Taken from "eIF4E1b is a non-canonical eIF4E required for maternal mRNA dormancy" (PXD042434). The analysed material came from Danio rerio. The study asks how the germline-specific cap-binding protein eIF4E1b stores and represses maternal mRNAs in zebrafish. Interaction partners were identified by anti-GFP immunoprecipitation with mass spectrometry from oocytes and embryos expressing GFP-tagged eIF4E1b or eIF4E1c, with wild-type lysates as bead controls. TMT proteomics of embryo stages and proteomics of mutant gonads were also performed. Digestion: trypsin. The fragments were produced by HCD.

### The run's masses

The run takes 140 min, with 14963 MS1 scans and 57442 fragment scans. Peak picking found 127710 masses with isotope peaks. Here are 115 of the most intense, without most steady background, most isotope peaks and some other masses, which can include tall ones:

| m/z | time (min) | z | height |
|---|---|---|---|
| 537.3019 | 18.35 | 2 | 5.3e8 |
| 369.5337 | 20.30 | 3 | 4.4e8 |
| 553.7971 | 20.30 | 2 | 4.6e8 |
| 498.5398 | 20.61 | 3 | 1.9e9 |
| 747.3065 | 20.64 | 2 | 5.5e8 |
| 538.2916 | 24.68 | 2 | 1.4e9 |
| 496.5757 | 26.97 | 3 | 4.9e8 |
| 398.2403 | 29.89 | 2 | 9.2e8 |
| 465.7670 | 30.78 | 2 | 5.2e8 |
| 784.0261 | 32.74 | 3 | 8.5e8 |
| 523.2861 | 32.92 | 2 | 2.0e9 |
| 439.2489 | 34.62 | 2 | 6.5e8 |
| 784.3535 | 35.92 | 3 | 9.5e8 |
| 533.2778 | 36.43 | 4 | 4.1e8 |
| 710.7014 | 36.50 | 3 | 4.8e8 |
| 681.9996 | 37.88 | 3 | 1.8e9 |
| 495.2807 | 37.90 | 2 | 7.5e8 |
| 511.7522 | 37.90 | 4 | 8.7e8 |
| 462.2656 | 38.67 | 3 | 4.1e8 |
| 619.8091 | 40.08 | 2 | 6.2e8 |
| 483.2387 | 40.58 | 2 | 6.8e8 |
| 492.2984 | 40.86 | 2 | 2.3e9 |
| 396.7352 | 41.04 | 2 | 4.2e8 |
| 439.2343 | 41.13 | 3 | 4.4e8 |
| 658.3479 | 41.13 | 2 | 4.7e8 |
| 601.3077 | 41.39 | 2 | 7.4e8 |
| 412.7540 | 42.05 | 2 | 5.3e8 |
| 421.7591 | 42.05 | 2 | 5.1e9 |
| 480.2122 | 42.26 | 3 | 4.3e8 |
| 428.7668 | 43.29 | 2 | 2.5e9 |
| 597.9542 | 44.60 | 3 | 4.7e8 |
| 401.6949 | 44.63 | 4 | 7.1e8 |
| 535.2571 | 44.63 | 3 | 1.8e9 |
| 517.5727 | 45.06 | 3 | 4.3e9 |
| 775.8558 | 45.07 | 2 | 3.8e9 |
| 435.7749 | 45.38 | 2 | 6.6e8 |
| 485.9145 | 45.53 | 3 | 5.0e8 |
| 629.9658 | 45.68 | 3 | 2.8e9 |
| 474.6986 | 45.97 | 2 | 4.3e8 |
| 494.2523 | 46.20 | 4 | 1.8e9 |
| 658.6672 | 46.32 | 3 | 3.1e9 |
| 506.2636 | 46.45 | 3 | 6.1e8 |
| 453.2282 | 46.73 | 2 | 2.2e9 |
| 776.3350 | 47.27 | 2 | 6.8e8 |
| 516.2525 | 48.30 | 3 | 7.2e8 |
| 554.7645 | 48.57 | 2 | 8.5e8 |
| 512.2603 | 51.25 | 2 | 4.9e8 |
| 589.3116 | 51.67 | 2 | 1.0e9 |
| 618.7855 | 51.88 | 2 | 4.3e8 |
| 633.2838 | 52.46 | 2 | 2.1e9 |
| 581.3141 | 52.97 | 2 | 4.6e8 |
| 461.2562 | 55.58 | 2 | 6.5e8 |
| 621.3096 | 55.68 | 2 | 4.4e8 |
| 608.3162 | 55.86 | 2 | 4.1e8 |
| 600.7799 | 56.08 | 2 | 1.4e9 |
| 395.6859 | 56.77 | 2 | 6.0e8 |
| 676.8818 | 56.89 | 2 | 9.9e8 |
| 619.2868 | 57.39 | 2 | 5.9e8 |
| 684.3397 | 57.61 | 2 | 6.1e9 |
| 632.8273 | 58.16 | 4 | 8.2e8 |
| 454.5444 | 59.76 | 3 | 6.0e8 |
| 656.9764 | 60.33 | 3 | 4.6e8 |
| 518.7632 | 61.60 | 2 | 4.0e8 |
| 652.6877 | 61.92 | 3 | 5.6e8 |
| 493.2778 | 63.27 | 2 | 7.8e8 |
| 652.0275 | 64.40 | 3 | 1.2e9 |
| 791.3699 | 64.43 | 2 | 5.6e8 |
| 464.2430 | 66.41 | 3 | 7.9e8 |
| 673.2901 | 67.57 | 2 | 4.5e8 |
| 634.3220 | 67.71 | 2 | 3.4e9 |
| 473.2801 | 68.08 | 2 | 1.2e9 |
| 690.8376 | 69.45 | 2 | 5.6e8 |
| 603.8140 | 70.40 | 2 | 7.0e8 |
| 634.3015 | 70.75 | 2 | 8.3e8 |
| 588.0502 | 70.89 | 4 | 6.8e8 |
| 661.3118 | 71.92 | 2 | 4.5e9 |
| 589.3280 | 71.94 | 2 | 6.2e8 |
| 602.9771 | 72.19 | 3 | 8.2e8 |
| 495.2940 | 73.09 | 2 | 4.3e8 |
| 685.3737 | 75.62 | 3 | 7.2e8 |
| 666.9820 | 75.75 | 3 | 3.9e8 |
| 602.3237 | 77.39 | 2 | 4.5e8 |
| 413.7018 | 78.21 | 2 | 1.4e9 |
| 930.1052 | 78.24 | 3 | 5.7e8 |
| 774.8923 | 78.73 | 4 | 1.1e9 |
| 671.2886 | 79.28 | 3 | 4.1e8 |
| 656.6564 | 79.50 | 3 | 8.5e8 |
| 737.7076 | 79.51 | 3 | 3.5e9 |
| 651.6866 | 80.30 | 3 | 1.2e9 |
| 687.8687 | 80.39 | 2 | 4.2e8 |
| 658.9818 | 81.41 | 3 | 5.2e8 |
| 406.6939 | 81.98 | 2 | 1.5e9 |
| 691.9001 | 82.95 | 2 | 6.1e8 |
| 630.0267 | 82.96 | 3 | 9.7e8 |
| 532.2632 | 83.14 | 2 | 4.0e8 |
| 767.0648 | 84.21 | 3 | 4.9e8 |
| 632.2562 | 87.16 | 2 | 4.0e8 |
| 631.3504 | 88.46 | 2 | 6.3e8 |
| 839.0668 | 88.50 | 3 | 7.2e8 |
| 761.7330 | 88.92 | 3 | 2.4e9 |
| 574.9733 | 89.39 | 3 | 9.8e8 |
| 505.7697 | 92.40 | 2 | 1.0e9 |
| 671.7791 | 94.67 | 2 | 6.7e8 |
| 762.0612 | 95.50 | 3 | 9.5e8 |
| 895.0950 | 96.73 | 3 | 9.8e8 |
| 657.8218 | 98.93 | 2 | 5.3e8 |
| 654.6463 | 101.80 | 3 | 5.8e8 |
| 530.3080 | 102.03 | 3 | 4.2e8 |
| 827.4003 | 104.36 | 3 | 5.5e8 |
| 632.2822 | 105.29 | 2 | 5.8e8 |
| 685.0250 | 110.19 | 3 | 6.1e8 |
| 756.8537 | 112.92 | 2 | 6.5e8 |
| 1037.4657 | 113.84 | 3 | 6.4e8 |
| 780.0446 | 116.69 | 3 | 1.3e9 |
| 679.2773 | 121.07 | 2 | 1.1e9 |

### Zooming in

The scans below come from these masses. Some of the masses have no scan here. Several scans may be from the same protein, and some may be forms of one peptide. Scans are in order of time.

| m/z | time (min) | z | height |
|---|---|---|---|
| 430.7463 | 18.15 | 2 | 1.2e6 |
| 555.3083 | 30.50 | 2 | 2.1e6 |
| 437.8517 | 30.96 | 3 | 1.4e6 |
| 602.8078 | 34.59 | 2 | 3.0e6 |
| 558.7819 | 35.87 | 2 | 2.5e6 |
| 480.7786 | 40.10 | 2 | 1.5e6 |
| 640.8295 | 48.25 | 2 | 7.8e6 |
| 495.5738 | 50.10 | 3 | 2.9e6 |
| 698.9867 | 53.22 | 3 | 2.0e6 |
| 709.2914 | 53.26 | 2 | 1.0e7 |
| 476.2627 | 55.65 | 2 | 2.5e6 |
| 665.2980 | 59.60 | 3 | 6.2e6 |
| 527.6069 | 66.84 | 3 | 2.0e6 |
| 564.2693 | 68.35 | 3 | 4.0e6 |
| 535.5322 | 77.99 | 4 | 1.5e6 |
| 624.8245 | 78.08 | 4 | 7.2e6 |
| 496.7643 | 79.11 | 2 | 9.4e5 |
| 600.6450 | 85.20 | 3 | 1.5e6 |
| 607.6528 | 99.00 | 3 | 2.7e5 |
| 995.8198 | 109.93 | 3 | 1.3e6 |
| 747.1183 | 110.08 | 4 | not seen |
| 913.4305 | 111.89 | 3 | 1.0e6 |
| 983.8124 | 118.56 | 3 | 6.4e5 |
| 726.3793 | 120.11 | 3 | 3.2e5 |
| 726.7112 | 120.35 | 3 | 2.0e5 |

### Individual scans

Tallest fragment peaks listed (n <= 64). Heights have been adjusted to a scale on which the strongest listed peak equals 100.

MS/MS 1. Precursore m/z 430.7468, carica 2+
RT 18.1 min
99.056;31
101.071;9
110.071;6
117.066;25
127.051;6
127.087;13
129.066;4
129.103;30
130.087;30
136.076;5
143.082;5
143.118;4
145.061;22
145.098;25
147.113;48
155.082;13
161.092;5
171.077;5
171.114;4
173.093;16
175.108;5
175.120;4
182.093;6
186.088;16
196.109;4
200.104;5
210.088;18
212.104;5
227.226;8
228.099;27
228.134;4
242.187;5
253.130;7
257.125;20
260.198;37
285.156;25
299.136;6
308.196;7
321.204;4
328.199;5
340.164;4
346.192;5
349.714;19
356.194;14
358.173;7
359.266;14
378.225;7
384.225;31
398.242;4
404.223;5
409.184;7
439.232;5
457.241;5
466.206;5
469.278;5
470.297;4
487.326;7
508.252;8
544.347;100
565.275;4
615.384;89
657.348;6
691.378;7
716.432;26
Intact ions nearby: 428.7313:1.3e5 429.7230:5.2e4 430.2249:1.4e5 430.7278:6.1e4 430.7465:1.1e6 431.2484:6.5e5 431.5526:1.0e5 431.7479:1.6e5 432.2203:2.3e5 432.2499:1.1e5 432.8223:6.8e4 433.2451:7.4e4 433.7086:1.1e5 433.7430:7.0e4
Annotated peaks: 147.113 y1 | 260.198 y2 | 359.266 y3 | 487.326 y4 | 544.347 y5 | 615.384 y6 | 308.196 y6²⁺ | 716.432 y7 | 145.061 b2 | 129.103 y1-H2O | 130.087 y1-NH3 | 242.187 y2-H2O | 470.297 y4-NH3 | 349.714 y7-H2O²⁺ | 127.051 b2-H2O | 228.099 b3-H2O | 299.136 b4-H2O | 117.066 a2 | 129.066 AG internal | 145.098 TA-CO internal | 155.082 TA-H2O internal | 173.093 TA internal | 186.088 GQ internal | 228.134 QV internal | 257.125 AGQ internal | 285.156 GQV internal | 356.194 AGQV internal | 358.173 TAGQ internal | 398.242 GQVL internal | 101.071 Q immonium
Sequence: GSTAGQVLK, near certain

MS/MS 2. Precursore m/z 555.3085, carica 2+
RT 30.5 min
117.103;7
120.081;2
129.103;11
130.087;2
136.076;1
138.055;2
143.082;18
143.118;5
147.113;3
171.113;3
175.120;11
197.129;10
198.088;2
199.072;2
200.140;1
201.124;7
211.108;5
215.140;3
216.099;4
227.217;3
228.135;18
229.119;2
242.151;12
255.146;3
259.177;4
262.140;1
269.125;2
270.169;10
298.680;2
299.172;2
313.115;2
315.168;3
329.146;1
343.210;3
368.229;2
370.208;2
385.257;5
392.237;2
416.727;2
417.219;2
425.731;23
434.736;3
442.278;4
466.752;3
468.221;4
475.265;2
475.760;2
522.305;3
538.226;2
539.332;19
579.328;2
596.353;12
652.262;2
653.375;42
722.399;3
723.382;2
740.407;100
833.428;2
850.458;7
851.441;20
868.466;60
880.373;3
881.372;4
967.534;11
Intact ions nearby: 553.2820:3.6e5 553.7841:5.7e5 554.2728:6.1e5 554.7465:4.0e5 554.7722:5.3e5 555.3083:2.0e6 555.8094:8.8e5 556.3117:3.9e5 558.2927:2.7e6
Annotated peaks: 175.120 y1 | 385.257 y3 | 442.278 y4 | 539.332 y5 | 596.353 y6 | 298.680 y6²⁺ | 653.375 y7 | 740.407 y8 | 868.466 y9 | 434.736 y9²⁺ | 967.534 y10 | 143.082 b2 | 242.151 b3 | 370.208 b4 | 368.229 y3-NH3 | 522.305 y5-NH3 | 579.328 y6-NH3 | 722.399 y8-H2O | 723.382 y8-NH3 | 850.458 y9-H2O | 851.441 y9-NH3 | 425.731 y9-H2O²⁺ | 475.265 y10-H2O²⁺ | 475.760 y10-NH3²⁺ | 143.118 AV-CO internal | 171.113 AV internal | 198.088 QS-H2O internal | 200.140 VQ-CO internal | 216.099 QS internal | 228.135 VQ internal | 269.125 GGPG internal | 299.172 AVQ internal | 315.168 VQS internal
Sequence: AAVQSGGPGPLR, near certain

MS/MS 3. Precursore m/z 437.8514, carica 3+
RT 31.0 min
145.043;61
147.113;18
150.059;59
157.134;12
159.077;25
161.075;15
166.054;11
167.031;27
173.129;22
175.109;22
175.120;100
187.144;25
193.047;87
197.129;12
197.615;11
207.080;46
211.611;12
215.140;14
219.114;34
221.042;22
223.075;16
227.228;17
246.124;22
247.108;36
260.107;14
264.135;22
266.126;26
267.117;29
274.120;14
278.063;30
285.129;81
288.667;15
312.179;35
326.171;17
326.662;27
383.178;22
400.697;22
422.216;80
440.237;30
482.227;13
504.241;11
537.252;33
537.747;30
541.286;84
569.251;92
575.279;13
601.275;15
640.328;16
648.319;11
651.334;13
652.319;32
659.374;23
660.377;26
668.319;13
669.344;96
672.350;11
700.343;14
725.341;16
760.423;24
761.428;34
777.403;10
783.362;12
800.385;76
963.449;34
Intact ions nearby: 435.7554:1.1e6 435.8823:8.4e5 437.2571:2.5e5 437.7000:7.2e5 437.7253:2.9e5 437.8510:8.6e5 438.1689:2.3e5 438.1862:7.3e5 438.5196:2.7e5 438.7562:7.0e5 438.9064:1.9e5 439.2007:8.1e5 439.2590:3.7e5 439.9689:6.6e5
Annotated peaks: 175.120 y1 | 312.179 y2 | 440.237 y3 | 541.286 y4 | 669.344 y5 | 800.385 y6 | 400.697 y6²⁺ | 963.449 y7 | 482.227 y7²⁺ | 221.042 b2 | 651.334 y5-H2O | 652.319 y5-NH3 | 326.171 y5-H2O²⁺ | 326.662 y5-NH3²⁺ | 783.362 y6-NH3 | 537.252 y8-H2O²⁺ | 537.747 y8-NH3²⁺ | 193.047 a2
Sequence: AC[+45.9877]QYMQTQHR, very likely

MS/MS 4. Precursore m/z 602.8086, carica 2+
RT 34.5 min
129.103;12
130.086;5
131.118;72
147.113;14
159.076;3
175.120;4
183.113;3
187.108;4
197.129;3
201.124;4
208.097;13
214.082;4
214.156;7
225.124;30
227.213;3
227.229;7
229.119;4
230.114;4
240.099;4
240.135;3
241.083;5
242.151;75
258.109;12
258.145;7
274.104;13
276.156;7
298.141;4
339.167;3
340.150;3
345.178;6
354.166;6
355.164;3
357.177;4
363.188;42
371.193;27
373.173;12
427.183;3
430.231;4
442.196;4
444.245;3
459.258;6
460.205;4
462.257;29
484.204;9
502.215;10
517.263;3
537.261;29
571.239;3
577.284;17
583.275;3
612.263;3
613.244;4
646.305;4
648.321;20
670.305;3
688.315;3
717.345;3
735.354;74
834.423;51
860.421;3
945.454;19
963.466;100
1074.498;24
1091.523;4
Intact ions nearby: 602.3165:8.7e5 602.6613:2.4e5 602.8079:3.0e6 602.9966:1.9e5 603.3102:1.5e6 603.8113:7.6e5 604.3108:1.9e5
Annotated peaks: 147.113 y1 | 276.156 y2 | 363.188 y3 | 462.257 y4 | 577.284 y5 | 648.321 y6 | 735.354 y7 | 834.423 y8 | 963.466 y9 | 1091.523 y10 | 242.151 b2 | 371.193 b3 | 129.103 y1-H2O | 130.086 y1-NH3 | 258.145 y2-H2O | 345.178 y3-H2O | 444.245 y4-H2O | 717.345 y7-H2O | 945.454 y9-H2O | 1074.498 y10-NH3 | 537.261 y10-H2O²⁺ | 225.124 b2-NH3 | 354.166 b3-NH3 | 214.156 a2 | 159.076 SA internal | 187.108 VS internal | 201.124 EV-CO internal | 229.119 EV internal | 230.114 QE-CO internal | 240.099 QE-H2O internal | 258.109 QE internal | 274.104 SAD internal | 339.167 QEV-H2O internal | 357.177 QEV internal | 373.173 VSAD internal
Sequence: LQEVSADVSEK, near certain

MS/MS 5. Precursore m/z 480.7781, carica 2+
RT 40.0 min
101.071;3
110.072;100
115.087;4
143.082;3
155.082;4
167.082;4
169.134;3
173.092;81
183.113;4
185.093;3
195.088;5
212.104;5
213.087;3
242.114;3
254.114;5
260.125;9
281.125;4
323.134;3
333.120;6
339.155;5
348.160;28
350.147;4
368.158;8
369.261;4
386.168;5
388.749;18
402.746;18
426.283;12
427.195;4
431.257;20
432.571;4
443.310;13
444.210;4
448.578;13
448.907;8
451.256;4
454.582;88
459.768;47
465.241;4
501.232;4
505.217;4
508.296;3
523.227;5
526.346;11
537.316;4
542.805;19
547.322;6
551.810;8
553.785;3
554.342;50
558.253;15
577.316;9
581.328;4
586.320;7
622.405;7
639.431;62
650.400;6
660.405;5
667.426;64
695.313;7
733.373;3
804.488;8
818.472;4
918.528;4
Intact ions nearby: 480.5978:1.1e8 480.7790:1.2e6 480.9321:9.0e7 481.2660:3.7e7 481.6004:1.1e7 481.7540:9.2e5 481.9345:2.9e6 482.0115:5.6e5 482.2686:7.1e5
Annotated peaks: no assignments
Sequence: unidentified

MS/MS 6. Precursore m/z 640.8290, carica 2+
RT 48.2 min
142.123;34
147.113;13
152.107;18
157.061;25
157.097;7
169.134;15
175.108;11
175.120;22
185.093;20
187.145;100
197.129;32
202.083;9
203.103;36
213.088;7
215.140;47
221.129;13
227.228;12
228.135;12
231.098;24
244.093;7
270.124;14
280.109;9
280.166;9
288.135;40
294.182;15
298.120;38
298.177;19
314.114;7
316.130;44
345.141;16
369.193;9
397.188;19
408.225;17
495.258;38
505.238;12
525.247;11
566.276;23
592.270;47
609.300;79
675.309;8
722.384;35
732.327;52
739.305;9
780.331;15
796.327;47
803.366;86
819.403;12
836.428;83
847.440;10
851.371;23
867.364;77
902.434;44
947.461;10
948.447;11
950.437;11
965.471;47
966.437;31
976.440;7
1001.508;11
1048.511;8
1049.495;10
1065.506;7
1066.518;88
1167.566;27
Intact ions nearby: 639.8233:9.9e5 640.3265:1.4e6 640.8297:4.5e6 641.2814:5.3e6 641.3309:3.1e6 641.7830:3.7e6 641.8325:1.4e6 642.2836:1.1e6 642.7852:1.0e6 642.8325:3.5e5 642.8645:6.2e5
Annotated peaks: 147.113 y1 | 294.182 y2 | 408.225 y3 | 495.258 y4 | 609.300 y5 | 722.384 y6 | 836.428 y7 | 965.471 y8 | 1066.518 y9 | 1167.566 y10 | 215.140 b2 | 592.270 y5-NH3 | 819.403 y7-NH3 | 947.461 y8-H2O | 948.447 y8-NH3 | 1048.511 y9-H2O | 1049.495 y9-NH3 | 525.247 y9-NH3²⁺ | 197.129 b2-H2O | 298.177 b3-H2O | 187.145 a2 | 175.108 TT-CO internal | 185.093 TT-H2O internal | 202.083 NS internal | 203.103 TT internal | 213.088 TE-H2O internal | 228.135 NI internal | 231.098 TE internal | 244.093 EN internal | 345.141 TEN internal
Sequence: LTTENINSNFK, near certain

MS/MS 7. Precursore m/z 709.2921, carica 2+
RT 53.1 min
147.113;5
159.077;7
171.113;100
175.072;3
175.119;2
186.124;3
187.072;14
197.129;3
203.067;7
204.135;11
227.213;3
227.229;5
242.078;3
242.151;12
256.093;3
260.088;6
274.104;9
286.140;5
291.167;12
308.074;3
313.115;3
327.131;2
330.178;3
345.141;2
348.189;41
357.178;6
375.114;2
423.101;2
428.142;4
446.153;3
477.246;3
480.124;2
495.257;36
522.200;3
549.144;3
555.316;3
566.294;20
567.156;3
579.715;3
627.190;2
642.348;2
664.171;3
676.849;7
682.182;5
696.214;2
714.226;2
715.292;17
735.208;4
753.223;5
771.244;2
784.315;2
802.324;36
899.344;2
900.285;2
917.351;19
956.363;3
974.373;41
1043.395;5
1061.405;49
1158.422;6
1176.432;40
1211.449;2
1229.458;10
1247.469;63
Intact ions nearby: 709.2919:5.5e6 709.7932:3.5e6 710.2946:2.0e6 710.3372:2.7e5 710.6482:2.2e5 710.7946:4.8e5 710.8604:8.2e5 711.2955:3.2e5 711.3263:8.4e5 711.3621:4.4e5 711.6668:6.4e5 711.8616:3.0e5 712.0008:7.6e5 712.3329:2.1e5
Annotated peaks: 147.113 y1 | 204.135 y2 | 291.167 y3 | 348.189 y4 | 495.257 y5 | 566.294 y6 | 715.292 y7 | 802.324 y8 | 917.351 y9 | 974.373 y10 | 1061.405 y11 | 1176.432 y12 | 1247.469 y13 | 171.113 b2 | 242.151 b3 | 357.178 b4 | 186.124 y2-H2O | 330.178 y4-H2O | 477.246 y5-H2O | 784.315 y8-H2O | 899.344 y9-H2O | 956.363 y10-H2O | 1043.395 y11-H2O | 522.200 y11-H2O²⁺ | 1158.422 y12-H2O | 579.715 y12-H2O²⁺ | 1229.458 y13-H2O | 159.077 AD-CO internal | 175.072 DS-CO internal | 187.072 AD internal | 203.067 DS internal | 242.078 DSG-H2O internal | 256.093 ADS-H2O internal | 260.088 DSG internal | 274.104 ADS internal | 286.140 VAD internal | 308.074 SC[+45.9877]A internal | 375.114 DSGD internal | 423.101 DSC[+45.9877]A internal
Sequence: AVADSGDSC[+45.9877]AFGSGK, very likely

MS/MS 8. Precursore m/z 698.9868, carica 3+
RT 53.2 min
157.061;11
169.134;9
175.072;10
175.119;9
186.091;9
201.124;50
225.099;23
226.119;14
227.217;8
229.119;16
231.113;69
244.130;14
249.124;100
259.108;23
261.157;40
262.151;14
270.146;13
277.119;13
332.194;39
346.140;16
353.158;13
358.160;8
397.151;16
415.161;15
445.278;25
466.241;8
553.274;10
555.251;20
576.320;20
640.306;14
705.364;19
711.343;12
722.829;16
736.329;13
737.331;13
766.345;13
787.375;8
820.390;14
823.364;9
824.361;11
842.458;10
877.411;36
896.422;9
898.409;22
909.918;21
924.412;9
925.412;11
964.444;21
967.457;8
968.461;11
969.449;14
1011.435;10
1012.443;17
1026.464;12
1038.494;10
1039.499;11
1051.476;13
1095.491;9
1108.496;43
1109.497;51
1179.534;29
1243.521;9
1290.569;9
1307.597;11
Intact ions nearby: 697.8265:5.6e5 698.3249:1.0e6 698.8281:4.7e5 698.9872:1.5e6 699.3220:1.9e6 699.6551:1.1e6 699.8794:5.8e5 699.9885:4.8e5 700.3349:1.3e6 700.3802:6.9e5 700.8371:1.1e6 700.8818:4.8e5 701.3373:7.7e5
Annotated peaks: 261.157 y2 | 332.194 y3 | 445.278 y4 | 576.320 y5 | 705.364 y6 | 820.390 y7 | 877.411 y8 | 964.444 y9 | 1051.476 y10 | 1108.496 y11 | 1179.534 y12 | 1307.597 y13 | 722.829 y14²⁺ | 766.345 y15²⁺ | 909.918 y18²⁺ | 277.119 b2 | 244.130 y2-NH3 | 1290.569 y13-NH3 | 259.108 b2-H2O | 346.140 b3-H2O | 898.409 b8-H2O | 969.449 b9-H2O | 1026.464 b10-H2O | 249.124 a2 | 157.061 SS-H2O internal | 175.072 SS internal | 201.124 SL internal | 225.099 SH internal | 353.158 SHQ internal | 466.241 LSHQ internal | 1109.497 y11 isotope
Sequence: EFSSLSHQAGSSGDEMLANK, near certain

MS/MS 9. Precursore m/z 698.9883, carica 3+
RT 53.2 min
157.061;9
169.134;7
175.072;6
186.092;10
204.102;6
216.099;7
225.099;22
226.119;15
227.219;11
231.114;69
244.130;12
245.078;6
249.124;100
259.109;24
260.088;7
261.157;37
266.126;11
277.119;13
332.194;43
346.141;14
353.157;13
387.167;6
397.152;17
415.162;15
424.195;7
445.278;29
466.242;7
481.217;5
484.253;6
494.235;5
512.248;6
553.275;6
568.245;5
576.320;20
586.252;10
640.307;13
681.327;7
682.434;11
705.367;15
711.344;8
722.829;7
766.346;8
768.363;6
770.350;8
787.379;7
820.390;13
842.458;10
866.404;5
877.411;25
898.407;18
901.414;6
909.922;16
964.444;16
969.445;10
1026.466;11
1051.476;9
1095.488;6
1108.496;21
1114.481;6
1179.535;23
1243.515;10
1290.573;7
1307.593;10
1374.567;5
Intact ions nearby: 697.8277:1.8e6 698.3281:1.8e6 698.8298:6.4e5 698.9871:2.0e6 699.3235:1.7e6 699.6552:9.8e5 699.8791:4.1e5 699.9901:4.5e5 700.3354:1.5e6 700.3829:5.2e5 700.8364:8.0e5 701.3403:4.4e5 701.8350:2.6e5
Same precursor as scan 8 and at about the same time. The peaks in common include that scan's y9, y10, y11, y12, y13, y14²⁺, y15²⁺ and y18²⁺.
Annotated peaks: 261.157 y2 | 332.194 y3 | 445.278 y4 | 576.320 y5 | 705.367 y6 | 820.390 y7 | 877.411 y8 | 964.444 y9 | 1051.476 y10 | 1108.496 y11 | 1179.535 y12 | 1307.593 y13 | 722.829 y14²⁺ | 766.346 y15²⁺ | 866.404 y17²⁺ | 909.922 y18²⁺ | 277.119 b2 | 494.235 b9²⁺ | 244.130 y2-NH3 | 1290.573 y13-NH3 | 901.414 y18-NH3²⁺ | 259.109 b2-H2O | 346.141 b3-H2O | 770.350 b7-H2O | 898.407 b8-H2O | 969.445 b9-H2O | 1026.466 b10-H2O | 1114.481 b11-NH3 | 249.124 a2 | 157.061 SS-H2O internal | 175.072 SS internal | 216.099 AGS internal | 225.099 SH internal | 245.078 DE internal | 260.088 SGD internal | 266.126 HQ internal | 353.157 SHQ internal | 424.195 SHQA internal | 466.242 LSHQ internal
Sequence: EFSSLSHQAGSSGDEMLANK, near certain

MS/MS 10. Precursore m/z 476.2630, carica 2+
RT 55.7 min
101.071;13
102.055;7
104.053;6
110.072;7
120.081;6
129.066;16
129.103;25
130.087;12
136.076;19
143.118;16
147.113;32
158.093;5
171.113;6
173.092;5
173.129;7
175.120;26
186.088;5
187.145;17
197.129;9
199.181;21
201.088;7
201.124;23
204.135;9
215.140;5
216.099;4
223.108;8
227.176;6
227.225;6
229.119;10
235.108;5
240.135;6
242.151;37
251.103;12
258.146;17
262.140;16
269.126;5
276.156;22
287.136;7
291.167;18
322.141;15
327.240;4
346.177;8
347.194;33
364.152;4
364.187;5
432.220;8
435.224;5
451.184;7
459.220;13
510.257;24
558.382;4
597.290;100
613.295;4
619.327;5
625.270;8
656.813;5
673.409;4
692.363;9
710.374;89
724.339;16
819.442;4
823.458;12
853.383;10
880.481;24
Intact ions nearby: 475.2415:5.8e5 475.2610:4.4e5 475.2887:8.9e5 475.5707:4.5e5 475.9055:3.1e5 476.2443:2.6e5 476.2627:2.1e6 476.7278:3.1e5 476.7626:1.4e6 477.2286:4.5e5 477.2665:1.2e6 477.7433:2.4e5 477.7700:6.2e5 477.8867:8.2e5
Annotated peaks: 147.113 y1 | 276.156 y2 | 347.194 y3 | 510.257 y4 | 597.290 y5 | 710.374 y6 | 823.458 y7 | 880.481 y8 | 129.066 b2 | 242.151 b3 | 129.103 y1-H2O | 130.087 y1-NH3 | 258.146 y2-H2O | 692.363 y6-H2O | 101.071 a2 | 143.118 GL-CO internal | 171.113 GL internal | 173.092 AE-CO internal | 173.129 LS-CO internal | 199.181 LL-CO internal | 201.088 AE internal | 201.124 LS internal | 223.108 SY-CO internal | 227.176 LL internal | 235.108 YA internal | 251.103 SY internal | 322.141 SYA internal | 346.177 LSY-H2O internal | 364.152 YAE internal | 364.187 LSY internal | 435.224 LSYA internal | 451.184 SYAE internal | 102.055 E immonium | 136.076 Y immonium
Sequence: AGLLSYAEK, near certain

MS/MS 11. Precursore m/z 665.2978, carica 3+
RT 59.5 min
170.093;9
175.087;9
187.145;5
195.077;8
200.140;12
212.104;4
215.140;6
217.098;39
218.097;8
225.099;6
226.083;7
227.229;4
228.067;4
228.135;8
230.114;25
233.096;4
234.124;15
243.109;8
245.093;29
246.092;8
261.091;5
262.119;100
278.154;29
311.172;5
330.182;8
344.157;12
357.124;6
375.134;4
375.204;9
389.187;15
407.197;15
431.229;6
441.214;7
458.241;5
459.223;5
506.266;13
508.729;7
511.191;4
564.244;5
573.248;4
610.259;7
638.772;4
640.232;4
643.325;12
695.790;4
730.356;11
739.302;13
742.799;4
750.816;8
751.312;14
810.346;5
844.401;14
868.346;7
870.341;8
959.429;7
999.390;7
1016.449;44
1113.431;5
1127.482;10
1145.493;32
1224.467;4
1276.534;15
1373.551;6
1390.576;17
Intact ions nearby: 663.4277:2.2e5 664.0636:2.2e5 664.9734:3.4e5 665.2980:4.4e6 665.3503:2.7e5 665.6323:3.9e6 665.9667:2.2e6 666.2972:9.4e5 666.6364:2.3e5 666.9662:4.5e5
Annotated peaks: 278.154 y2 | 407.197 y3 | 506.266 y4 | 643.325 y5 | 730.356 y6 | 844.401 y7 | 959.429 y8 | 1016.449 y9 | 508.729 y9²⁺ | 1145.493 y10 | 573.248 y10²⁺ | 1276.534 y11 | 638.772 y11²⁺ | 1390.576 y12 | 695.790 y12²⁺ | 810.346 y14²⁺ | 262.119 b2 | 375.204 b3 | 389.187 y3-H2O | 1127.482 y10-H2O | 564.244 y10-H2O²⁺ | 1373.551 y12-NH3 | 750.816 y13-H2O²⁺ | 751.312 y13-NH3²⁺ | 245.093 b2-NH3 | 458.241 b4-H2O | 459.223 b4-NH3 | 234.124 a2 | 187.145 LT-CO internal | 200.140 NL-CO internal | 212.104 TQ-H2O internal | 215.140 LT internal | 218.097 NM-CO internal | 225.099 SH internal | 228.135 NL internal | 230.114 TQ internal | 233.096 ME-CO internal | 243.109 QN internal | 246.092 NM internal | 261.091 ME internal | 344.157 TQN internal | 357.124 NME-H2O internal | 375.134 NME internal
Sequence: FNLTQNMEGDNSHVEMK, near certain

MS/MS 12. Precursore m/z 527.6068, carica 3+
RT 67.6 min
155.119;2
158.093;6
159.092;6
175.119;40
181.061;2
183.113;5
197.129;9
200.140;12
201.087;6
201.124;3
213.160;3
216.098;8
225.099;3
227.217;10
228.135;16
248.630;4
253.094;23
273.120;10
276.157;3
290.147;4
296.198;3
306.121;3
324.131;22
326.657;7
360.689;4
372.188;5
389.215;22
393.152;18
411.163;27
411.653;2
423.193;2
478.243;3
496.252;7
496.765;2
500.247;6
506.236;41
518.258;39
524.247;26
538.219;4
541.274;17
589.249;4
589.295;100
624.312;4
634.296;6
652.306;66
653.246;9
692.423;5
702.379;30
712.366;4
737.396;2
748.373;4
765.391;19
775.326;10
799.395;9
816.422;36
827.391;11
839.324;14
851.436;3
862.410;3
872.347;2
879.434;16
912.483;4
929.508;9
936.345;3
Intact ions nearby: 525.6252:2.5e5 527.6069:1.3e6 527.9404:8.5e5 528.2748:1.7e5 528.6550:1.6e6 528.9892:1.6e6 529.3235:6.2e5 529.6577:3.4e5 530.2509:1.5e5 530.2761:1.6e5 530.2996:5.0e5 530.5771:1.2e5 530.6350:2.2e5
Annotated peaks: 175.119 y1 | 290.147 y2 | 389.215 y3 | 518.258 y4 | 589.295 y5 | 702.379 y6 | 816.422 y7 | 929.508 y8 | 253.094 b2 | 324.131 b3 | 411.163 b4 | 524.247 b5 | 652.306 b6 | 326.657 b6²⁺ | 765.391 b7 | 879.434 b8 | 496.765 b9²⁺ | 158.093 y1-NH3 | 273.120 y2-NH3 | 372.188 y3-NH3 | 500.247 y4-H2O | 799.395 y7-NH3 | 912.483 y8-NH3 | 306.121 b3-H2O | 393.152 b4-H2O | 506.236 b5-H2O | 634.296 b6-H2O | 862.410 b8-NH3 | 225.099 a2 | 496.252 a5 | 624.312 a6 | 737.396 a7 | 851.436 a8 | 183.113 SI-H2O internal | 200.140 IN-CO internal | 201.087 AE internal | 201.124 SI internal | 228.135 IN internal
Sequence: DHASIQINIAEVDR, near certain

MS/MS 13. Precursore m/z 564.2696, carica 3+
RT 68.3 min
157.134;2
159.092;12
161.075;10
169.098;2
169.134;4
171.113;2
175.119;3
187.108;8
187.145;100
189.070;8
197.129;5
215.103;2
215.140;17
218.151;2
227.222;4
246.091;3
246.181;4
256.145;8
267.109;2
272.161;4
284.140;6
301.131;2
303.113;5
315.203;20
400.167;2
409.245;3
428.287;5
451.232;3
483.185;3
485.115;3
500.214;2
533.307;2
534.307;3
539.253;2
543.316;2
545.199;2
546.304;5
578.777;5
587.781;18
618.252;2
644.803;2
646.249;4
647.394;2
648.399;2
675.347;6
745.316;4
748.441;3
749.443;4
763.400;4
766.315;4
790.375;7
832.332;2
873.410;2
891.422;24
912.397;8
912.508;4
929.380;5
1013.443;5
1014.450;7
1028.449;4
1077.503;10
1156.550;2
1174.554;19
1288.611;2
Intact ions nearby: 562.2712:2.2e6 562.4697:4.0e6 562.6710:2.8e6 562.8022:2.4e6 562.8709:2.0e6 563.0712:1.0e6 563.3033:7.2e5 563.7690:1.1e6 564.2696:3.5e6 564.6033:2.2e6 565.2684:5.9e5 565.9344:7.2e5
Annotated peaks: 246.181 y2 | 409.245 y3 | 546.304 y4 | 675.347 y5 | 790.375 y6 | 891.422 y7 | 1077.503 y8 | 539.253 y8²⁺ | 1174.554 y9 | 587.781 y9²⁺ | 644.803 y10²⁺ | 215.140 b2 | 272.161 b3 | 873.410 y7-H2O | 1156.550 y9-H2O | 578.777 y9-H2O²⁺ | 197.129 b2-H2O | 500.214 b5-NH3 | 187.145 a2 | 161.075 GM-CO internal | 171.113 LG internal | 189.070 GM internal | 246.091 MN internal | 256.145 PW-CO internal | 267.109 EH internal | 284.140 PW internal | 301.131 HY internal | 303.113 GMN internal | 400.167 GMNP internal | 483.185 TDEH internal | 545.199 DEHY internal | 766.315 PWTDEH internal | 159.092 W immonium
Sequence: TLGMNPWTDEHYVK, near certain

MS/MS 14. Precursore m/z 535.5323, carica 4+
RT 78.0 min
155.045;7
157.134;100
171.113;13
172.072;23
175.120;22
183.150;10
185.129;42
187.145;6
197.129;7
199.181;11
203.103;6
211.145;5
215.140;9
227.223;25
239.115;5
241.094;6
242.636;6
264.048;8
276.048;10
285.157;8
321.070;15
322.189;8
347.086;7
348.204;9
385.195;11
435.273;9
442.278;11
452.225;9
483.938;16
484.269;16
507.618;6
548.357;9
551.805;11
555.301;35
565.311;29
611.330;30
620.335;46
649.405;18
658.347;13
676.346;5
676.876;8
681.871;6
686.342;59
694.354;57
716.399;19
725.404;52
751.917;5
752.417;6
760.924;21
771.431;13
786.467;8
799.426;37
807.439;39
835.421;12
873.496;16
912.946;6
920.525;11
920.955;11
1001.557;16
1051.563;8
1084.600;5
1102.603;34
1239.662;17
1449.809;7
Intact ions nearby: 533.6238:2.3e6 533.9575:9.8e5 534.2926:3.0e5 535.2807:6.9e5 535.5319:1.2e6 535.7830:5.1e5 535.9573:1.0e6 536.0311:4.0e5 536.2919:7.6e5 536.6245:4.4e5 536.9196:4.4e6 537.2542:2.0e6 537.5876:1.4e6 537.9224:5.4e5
Annotated peaks: 175.120 y1 | 322.189 y2 | 435.273 y3 | 548.357 y4 | 649.405 y5 | 786.467 y6 | 873.496 y7 | 1001.557 y8 | 1102.603 y9 | 551.805 y9²⁺ | 1239.662 y10 | 620.335 y10²⁺ | 676.876 y11²⁺ | 1449.809 y12 | 725.404 y12²⁺ | 483.938 y12³⁺ | 760.924 y13²⁺ | 507.618 y13³⁺ | 835.421 y14²⁺ | 920.955 y16²⁺ | 185.129 b2 | 1084.600 y9-H2O | 611.330 y10-H2O²⁺ | 716.399 y12-H2O²⁺ | 751.917 y13-H2O²⁺ | 157.134 a2 | 171.113 LG internal | 172.072 GN internal | 183.150 PI-CO internal | 187.145 TL-CO internal | 197.129 TL-H2O internal | 211.145 PI internal | 215.140 TL internal | 239.115 HT internal | 264.048 NC[+45.9877] internal | 285.157 LGN internal | 321.070 GNC[+45.9877] internal | 348.204 PIH internal | 484.269 y12³⁺ isotope | 752.417 y13-H2O²⁺ isotope
Sequence: ALLGNC[+45.9877]APIHTQSHTLLFR as its M+1 isotope, very likely

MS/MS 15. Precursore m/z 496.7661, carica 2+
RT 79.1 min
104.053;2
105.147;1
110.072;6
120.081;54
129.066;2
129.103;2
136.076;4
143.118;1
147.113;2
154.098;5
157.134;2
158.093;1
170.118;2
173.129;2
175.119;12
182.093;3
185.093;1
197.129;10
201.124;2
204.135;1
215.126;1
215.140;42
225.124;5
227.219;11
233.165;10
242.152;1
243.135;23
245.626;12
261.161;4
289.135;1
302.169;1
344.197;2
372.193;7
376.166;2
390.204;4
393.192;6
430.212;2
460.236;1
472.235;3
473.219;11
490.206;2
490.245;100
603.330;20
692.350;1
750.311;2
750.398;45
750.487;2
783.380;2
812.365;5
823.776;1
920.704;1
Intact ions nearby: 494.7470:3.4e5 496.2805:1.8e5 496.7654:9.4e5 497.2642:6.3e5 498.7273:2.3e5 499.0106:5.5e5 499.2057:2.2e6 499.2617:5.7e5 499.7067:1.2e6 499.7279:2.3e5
Annotated peaks: 175.119 y1 | 393.192 y3 | 490.245 y4 | 245.626 y4²⁺ | 603.330 y5 | 302.169 y5²⁺ | 750.398 y6 | 243.135 b2 | 390.204 b3 | 158.093 y1-NH3 | 289.135 y2-NH3 | 376.166 y3-NH3 | 472.235 y4-H2O | 473.219 y4-NH3 | 225.124 b2-H2O | 372.193 b3-H2O | 215.140 a2 | 185.093 PS internal | 233.165 LF-CO internal | 261.161 LF internal | 104.053 M immonium | 120.081 F immonium
Sequence: ELFLPSMR, near certain

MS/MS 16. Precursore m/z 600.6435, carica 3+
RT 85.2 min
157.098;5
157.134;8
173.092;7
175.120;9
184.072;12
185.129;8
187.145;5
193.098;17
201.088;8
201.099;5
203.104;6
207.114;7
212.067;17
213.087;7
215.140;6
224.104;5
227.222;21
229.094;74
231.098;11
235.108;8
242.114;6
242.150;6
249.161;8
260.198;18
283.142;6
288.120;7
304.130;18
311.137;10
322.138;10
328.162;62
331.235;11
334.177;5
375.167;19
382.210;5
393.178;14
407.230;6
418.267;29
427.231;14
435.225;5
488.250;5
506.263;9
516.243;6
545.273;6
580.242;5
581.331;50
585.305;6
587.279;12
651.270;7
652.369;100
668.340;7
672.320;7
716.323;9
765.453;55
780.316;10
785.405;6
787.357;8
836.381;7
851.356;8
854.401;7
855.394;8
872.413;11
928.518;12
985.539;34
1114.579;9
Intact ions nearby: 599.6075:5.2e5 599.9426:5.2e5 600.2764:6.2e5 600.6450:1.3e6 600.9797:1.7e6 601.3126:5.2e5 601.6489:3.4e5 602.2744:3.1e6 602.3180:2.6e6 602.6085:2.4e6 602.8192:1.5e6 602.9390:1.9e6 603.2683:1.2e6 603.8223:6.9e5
Annotated peaks: 260.198 y2 | 331.235 y3 | 418.267 y4 | 581.331 y5 | 652.369 y6 | 765.453 y7 | 928.518 y8 | 985.539 y9 | 1114.579 y10 | 229.094 b2 | 328.162 b3 | 427.231 b4 | 585.305 b6 | 872.413 b9 | 212.067 b2-NH3 | 311.137 b3-NH3 | 668.340 b7-H2O | 854.401 b9-H2O | 855.394 b9-NH3 | 201.099 a2 | 157.098 VG internal | 157.134 LA-CO internal | 185.129 LA internal | 203.104 TT internal | 207.114 AY-CO internal | 213.087 TE-H2O internal | 231.098 TE internal | 235.108 AY internal | 288.120 TEG internal | 304.130 AYS-H2O internal | 322.138 AYS internal | 334.177 GYL internal | 393.178 AYSA internal | 435.225 LAYS internal
Sequence: NNVVGTTEGYLAYSAIK, near certain

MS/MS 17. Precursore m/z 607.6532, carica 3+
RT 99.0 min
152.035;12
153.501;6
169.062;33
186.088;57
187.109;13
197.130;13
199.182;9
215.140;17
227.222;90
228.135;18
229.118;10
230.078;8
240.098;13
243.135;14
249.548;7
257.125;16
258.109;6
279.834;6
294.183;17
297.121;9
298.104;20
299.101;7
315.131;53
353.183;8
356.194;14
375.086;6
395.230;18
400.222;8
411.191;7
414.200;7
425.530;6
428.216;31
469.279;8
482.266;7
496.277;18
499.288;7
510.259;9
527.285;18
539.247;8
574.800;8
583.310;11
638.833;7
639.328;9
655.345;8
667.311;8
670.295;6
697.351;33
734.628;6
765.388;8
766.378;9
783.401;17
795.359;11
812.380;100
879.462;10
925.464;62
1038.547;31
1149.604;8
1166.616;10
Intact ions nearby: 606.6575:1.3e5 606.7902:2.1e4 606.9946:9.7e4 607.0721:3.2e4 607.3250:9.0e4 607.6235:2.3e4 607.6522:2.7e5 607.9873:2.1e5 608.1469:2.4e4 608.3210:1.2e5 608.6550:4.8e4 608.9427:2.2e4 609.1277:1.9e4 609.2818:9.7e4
Annotated peaks: 294.183 y2 | 395.230 y3 | 496.277 y4 | 583.310 y5 | 697.351 y6 | 812.380 y7 | 925.464 y8 | 1038.547 y9 | 1166.616 y10 | 186.088 b2 | 315.131 b3 | 428.216 b4 | 527.285 b5 | 655.345 b6 | 783.401 b7 | 795.359 y7-NH3 | 574.800 y10-H2O²⁺ | 638.833 y11-H2O²⁺ | 639.328 y11-NH3²⁺ | 169.062 b2-NH3 | 297.121 b3-H2O | 298.104 b3-NH3 | 411.191 b4-NH3 | 510.259 b5-NH3 | 765.388 b7-H2O | 766.378 b7-NH3 | 879.462 b8-NH3 | 400.222 a4 | 499.288 a5 | 215.140 EI-CO internal | 228.135 VQ internal | 229.118 ID internal | 230.078 DN internal | 240.098 QE-H2O internal | 243.135 EI internal | 257.125 QQ internal | 258.109 QE internal | 356.194 VQQ internal | 469.279 IVQQ internal
Sequence: GQEIVQQLIDNSTTFK, near certain

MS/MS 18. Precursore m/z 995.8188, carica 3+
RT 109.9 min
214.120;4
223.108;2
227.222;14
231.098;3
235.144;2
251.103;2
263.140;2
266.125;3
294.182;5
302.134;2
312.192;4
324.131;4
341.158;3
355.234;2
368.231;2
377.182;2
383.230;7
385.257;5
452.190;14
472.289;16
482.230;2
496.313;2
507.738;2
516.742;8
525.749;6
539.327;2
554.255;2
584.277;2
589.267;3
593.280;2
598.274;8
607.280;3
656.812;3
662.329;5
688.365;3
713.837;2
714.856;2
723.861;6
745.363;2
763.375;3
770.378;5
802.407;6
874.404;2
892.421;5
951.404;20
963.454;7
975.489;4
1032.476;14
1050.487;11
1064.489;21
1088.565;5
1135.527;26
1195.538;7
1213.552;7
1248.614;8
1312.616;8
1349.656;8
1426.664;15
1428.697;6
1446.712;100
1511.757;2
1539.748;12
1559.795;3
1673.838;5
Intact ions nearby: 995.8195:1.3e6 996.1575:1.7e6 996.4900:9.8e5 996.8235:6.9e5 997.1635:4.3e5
Annotated peaks: 385.257 y3 | 472.289 y4 | 688.365 y6 | 802.407 y7 | 951.404 y8 | 1064.489 y9 | 1135.527 y10 | 1248.614 y11 | 1349.656 y12 | 1446.712 y13 | 723.861 y13²⁺ | 1559.795 y14 | 1673.838 y15 | 324.131 b3 | 452.190 b4 | 662.329 b6 | 763.375 b7 | 892.421 b8 | 963.454 b9 | 482.230 b9²⁺ | 1050.487 b10 | 525.749 b10²⁺ | 1213.552 b11 | 607.280 b11²⁺ | 1312.616 b12 | 656.812 b12²⁺ | 1426.664 b13 | 713.837 b13²⁺ | 1539.748 b14 | 770.378 b14²⁺ | 368.231 y3-NH3 | 1428.697 y13-H2O | 714.856 y13-H2O²⁺ | 745.363 b7-H2O | 874.404 b8-H2O | 1032.476 b10-H2O | 516.742 b10-H2O²⁺ | 1195.538 b11-H2O | 598.274 b11-H2O²⁺ | 1511.757 a14 | 214.120 VN internal | 223.108 SY-CO internal | 231.098 TE internal | 235.144 YV-CO internal | 251.103 SY internal | 263.140 YV internal | 266.125 HQ internal | 294.182 PLT-H2O internal | 302.134 TEA internal | 312.192 PLT internal | 377.182 YVN internal | 383.230 PTIA internal | 496.313 PTIAL internal
Sequence: ADHQPLTEASYVNIPTIALC[+45.9877]NTDSPLR, very likely

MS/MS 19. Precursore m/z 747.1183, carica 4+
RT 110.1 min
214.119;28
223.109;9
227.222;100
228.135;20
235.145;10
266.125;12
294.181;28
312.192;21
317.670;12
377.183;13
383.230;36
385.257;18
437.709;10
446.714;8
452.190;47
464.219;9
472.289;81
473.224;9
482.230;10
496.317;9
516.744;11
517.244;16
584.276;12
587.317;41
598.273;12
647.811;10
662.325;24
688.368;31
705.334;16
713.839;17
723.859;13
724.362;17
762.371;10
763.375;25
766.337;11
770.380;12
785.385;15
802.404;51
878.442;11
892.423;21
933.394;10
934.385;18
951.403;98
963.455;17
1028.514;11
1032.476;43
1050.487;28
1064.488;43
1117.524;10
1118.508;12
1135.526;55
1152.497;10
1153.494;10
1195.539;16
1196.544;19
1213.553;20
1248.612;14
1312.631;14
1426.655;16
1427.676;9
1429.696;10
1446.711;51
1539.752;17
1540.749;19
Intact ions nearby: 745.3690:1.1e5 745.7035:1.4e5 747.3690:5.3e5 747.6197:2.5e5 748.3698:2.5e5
The same neutral mass as scan 18, at another charge and at about the same time. Shared peaks include that scan's y6, y7, y8, y9, y10, y11, y13 and y13²⁺.
Annotated peaks: 385.257 y3 | 472.289 y4 | 587.317 y5 | 688.368 y6 | 802.404 y7 | 951.403 y8 | 1064.488 y9 | 1135.526 y10 | 1248.612 y11 | 1446.711 y13 | 723.859 y13²⁺ | 452.190 b4 | 662.325 b6 | 763.375 b7 | 892.423 b8 | 446.714 b8²⁺ | 963.455 b9 | 482.230 b9²⁺ | 1050.487 b10 | 1213.553 b11 | 1312.631 b12 | 1426.655 b13 | 713.839 b13²⁺ | 1539.752 b14 | 770.380 b14²⁺ | 228.135 y4-NH3²⁺ | 785.385 y7-NH3 | 933.394 y8-H2O | 934.385 y8-NH3 | 1117.524 y10-H2O | 1118.508 y10-NH3 | 1429.696 y13-NH3 | 878.442 y16-NH3²⁺ | 437.709 b8-H2O²⁺ | 473.224 b9-H2O²⁺ | 1032.476 b10-H2O | 516.744 b10-H2O²⁺ | 1195.539 b11-H2O | 598.273 b11-H2O²⁺ | 647.811 b12-H2O²⁺ | 214.119 VN internal | 266.125 HQ internal | 294.181 PLT-H2O internal | 312.192 PLT internal | 377.183 YVN internal | 383.230 PTIA internal | 464.219 SYVN internal | 496.317 PTIAL internal | 724.362 y13²⁺ isotope | 1196.544 b11-H2O isotope | 1540.749 b14 isotope
Sequence: ADHQPLTEASYVNIPTIALC[+45.9877]NTDSPLR, very likely

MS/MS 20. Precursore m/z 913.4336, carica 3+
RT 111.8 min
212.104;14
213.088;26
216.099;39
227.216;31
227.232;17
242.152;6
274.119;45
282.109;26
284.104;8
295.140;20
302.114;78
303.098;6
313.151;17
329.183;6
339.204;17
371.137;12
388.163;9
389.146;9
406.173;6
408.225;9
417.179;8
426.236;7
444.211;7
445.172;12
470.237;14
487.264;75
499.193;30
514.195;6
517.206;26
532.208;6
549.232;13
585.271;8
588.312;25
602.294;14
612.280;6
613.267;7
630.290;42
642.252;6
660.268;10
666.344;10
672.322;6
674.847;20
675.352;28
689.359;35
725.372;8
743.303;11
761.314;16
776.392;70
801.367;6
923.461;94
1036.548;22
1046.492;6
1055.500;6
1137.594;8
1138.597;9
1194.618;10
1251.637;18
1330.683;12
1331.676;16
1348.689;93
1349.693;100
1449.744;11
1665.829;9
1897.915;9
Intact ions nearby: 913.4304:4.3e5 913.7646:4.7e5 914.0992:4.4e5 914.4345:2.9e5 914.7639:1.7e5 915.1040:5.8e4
Annotated peaks: no assignments
Sequence: no peptide assigned

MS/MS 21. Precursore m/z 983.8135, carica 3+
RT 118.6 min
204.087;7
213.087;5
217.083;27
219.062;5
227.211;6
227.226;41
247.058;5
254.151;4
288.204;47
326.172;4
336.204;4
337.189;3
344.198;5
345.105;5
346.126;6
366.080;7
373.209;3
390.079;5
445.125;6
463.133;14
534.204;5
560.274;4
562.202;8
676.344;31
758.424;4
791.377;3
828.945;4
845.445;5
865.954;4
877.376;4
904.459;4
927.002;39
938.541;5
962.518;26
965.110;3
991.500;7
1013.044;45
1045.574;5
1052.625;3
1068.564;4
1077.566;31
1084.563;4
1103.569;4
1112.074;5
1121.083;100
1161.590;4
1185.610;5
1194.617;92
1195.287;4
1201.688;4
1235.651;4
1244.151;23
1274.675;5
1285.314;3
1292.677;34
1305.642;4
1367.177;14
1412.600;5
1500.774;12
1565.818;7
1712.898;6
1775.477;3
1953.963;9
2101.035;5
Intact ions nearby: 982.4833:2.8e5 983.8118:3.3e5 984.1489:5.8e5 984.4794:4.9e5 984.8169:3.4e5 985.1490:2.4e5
Annotated peaks: 288.204 y2 | 676.344 y5 | 791.377 y6 | 904.459 y7 | 1161.590 y10 | 1274.675 y11 | 1500.774 y13 | 828.945 y14²⁺ | 927.002 y16²⁺ | 962.518 y17²⁺ | 1013.044 y18²⁺ | 1077.566 y19²⁺ | 1121.083 y20²⁺ | 1194.617 y21²⁺ | 1244.151 y22²⁺ | 1292.677 y23²⁺ | 1367.177 y24²⁺ | 217.083 b2 | 366.080 b3 | 463.133 b4 | 562.202 b5 | 1068.564 y19-H2O²⁺ | 1112.074 y20-H2O²⁺ | 1185.610 y21-H2O²⁺ | 445.125 b4-H2O | 534.204 a5 | 219.062 C[+45.9877]P-CO internal | 247.058 C[+45.9877]P internal | 344.198 PVF internal | 346.126 C[+45.9877]PV internal | 560.274 PVFSE internal
Sequence: TDC[+45.9877]PVFSETAPVRPEIAVSLDWSDLR, very likely

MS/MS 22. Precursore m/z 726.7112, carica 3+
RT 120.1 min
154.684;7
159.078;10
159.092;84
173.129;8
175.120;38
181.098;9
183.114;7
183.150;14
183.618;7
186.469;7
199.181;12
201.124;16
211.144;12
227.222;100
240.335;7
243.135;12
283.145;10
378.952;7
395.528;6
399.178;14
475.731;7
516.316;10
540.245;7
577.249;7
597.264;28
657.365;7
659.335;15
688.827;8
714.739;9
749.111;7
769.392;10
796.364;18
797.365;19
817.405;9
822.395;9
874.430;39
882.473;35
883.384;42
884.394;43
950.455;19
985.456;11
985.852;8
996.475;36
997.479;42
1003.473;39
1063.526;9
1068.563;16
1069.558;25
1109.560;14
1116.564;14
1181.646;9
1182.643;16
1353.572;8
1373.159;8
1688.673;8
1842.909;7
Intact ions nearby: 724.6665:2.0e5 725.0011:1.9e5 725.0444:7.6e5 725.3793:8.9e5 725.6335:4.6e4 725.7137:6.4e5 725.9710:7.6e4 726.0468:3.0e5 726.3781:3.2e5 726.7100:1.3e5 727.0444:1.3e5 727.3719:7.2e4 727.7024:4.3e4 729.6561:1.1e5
Annotated peaks: 175.120 y1 | 540.245 y4 | 597.264 y5 | 796.364 y7 | 883.384 y8 | 996.475 y9 | 1109.560 y10 | 211.144 b2 | 882.473 b8 | 1068.563 b9 | 1181.646 b10 | 183.150 a2 | 159.092 W immonium | 797.365 y7 isotope | 884.394 y8 isotope | 997.479 y9 isotope | 1069.558 b9 isotope | 1182.643 b10 isotope
Sequence: LPPTLTMQWLLSAQGSYDR as its M+1 isotope, near certain

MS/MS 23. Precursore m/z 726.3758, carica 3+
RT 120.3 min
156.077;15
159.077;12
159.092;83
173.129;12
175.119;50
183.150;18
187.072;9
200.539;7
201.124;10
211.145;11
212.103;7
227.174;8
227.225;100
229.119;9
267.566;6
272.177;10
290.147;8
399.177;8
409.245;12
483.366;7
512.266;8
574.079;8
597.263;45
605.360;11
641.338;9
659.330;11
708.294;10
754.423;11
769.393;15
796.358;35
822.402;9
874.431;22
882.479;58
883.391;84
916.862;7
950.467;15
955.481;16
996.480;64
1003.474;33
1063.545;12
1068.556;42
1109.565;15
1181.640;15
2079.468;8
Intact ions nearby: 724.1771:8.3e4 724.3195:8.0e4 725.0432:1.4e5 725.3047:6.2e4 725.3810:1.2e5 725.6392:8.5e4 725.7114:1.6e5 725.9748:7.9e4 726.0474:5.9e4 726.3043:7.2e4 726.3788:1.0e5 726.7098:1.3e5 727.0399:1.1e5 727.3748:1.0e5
Annotated peaks: 175.119 y1 | 290.147 y2 | 597.263 y5 | 796.358 y7 | 883.391 y8 | 996.480 y9 | 1109.565 y10 | 211.145 b2 | 409.245 b4 | 754.423 b7 | 882.479 b8 | 1068.556 b9 | 1181.640 b10 | 708.294 y6-NH3 | 183.150 a2 | 159.077 SA internal | 173.129 LS-CO internal | 201.124 LS internal | 227.174 LL internal | 641.338 PPTLTM internal | 159.092 W immonium
Sequence: LPPTLTMQWLLSAQGSYDR, near certain

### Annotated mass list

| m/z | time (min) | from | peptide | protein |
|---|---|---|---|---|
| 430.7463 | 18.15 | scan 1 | GSTAGQVLK | slc25a3b |
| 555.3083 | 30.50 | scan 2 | AAVQSGGPGPLR | Zona pellucida sperm-binding protein 3 isoform X1 (A0AC58JMW9) |
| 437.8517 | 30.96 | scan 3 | AC[+45.9877]QYMQTQHR | Zona pellucida sperm-binding protein 3 isoform X1 (A0AC58JMW9) |
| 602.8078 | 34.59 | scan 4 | LQEVSADVSEK | tfr1a |
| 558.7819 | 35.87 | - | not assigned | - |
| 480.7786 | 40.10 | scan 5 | not assigned | - |
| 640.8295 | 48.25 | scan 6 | LTTENINSNFK | tfr1a |
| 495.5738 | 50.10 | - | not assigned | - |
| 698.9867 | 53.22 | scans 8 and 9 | EFSSLSHQAGSSGDEMLANK | tfr1a |
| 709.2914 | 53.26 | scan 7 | AVADSGDSC[+45.9877]AFGSGK | slc25a3b |
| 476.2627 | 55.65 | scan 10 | AGLLSYAEK | tfr1a |
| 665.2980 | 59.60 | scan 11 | FNLTQNMEGDNSHVEMK | tfr1a |
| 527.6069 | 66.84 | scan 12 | DHASIQINIAEVDR | rps21 |
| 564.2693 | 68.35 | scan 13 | TLGMNPWTDEHYVK | tfr1a |
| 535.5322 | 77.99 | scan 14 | ALLGNC[+45.9877]APIHTQSHTLLFR as its M+1 isotope | Zona pellucida sperm-binding protein 3 isoform X1 (A0AC58JMW9) |
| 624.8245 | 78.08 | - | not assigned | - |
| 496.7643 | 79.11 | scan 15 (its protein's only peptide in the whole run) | ELFLPSMR | rabif (rests on one peptide) |
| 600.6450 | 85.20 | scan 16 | NNVVGTTEGYLAYSAIK | tfr1a |
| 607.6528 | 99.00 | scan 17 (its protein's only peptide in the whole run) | GQEIVQQLIDNSTTFK | trmt6 (rests on one peptide) |
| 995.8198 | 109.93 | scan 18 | ADHQPLTEASYVNIPTIALC[+45.9877]NTDSPLR | rpsa |
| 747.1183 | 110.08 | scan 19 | ADHQPLTEASYVNIPTIALC[+45.9877]NTDSPLR | rpsa |
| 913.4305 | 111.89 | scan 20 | not assigned | - |
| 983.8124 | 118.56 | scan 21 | TDC[+45.9877]PVFSETAPVRPEIAVSLDWSDLR | tfr1a |
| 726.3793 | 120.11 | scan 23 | LPPTLTMQWLLSAQGSYDR | tfr1a |
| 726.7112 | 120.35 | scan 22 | LPPTLTMQWLLSAQGSYDR as its M+1 isotope | tfr1a |

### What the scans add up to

- Scans 1 and 7: 2 peptides of Solute carrier family 25 member 3 (slc25a3b, Q7ZV45). These scans cover residues 43-57 and 290-298 of its 356 residues.
- Scans 2, 3 and 14: 3 peptides of Zona pellucida sperm-binding protein 3 isoform X1 (LOC137489883, A0AC58JMW9). These scans cover residues 97-115, 207-218 and 299-308 of its 414 residues.
- Scans 4, 6, 8, 9, 10, 11, 13, 16, 21, 22 and 23: 9 peptides of Transferrin receptor protein 1 (tfr1a, Q5MPX4). These scans cover residues 22-38, 106-131, 138-168, 175-188, 203-219, 239-249, 255-263 and 643-661 of its 770 residues.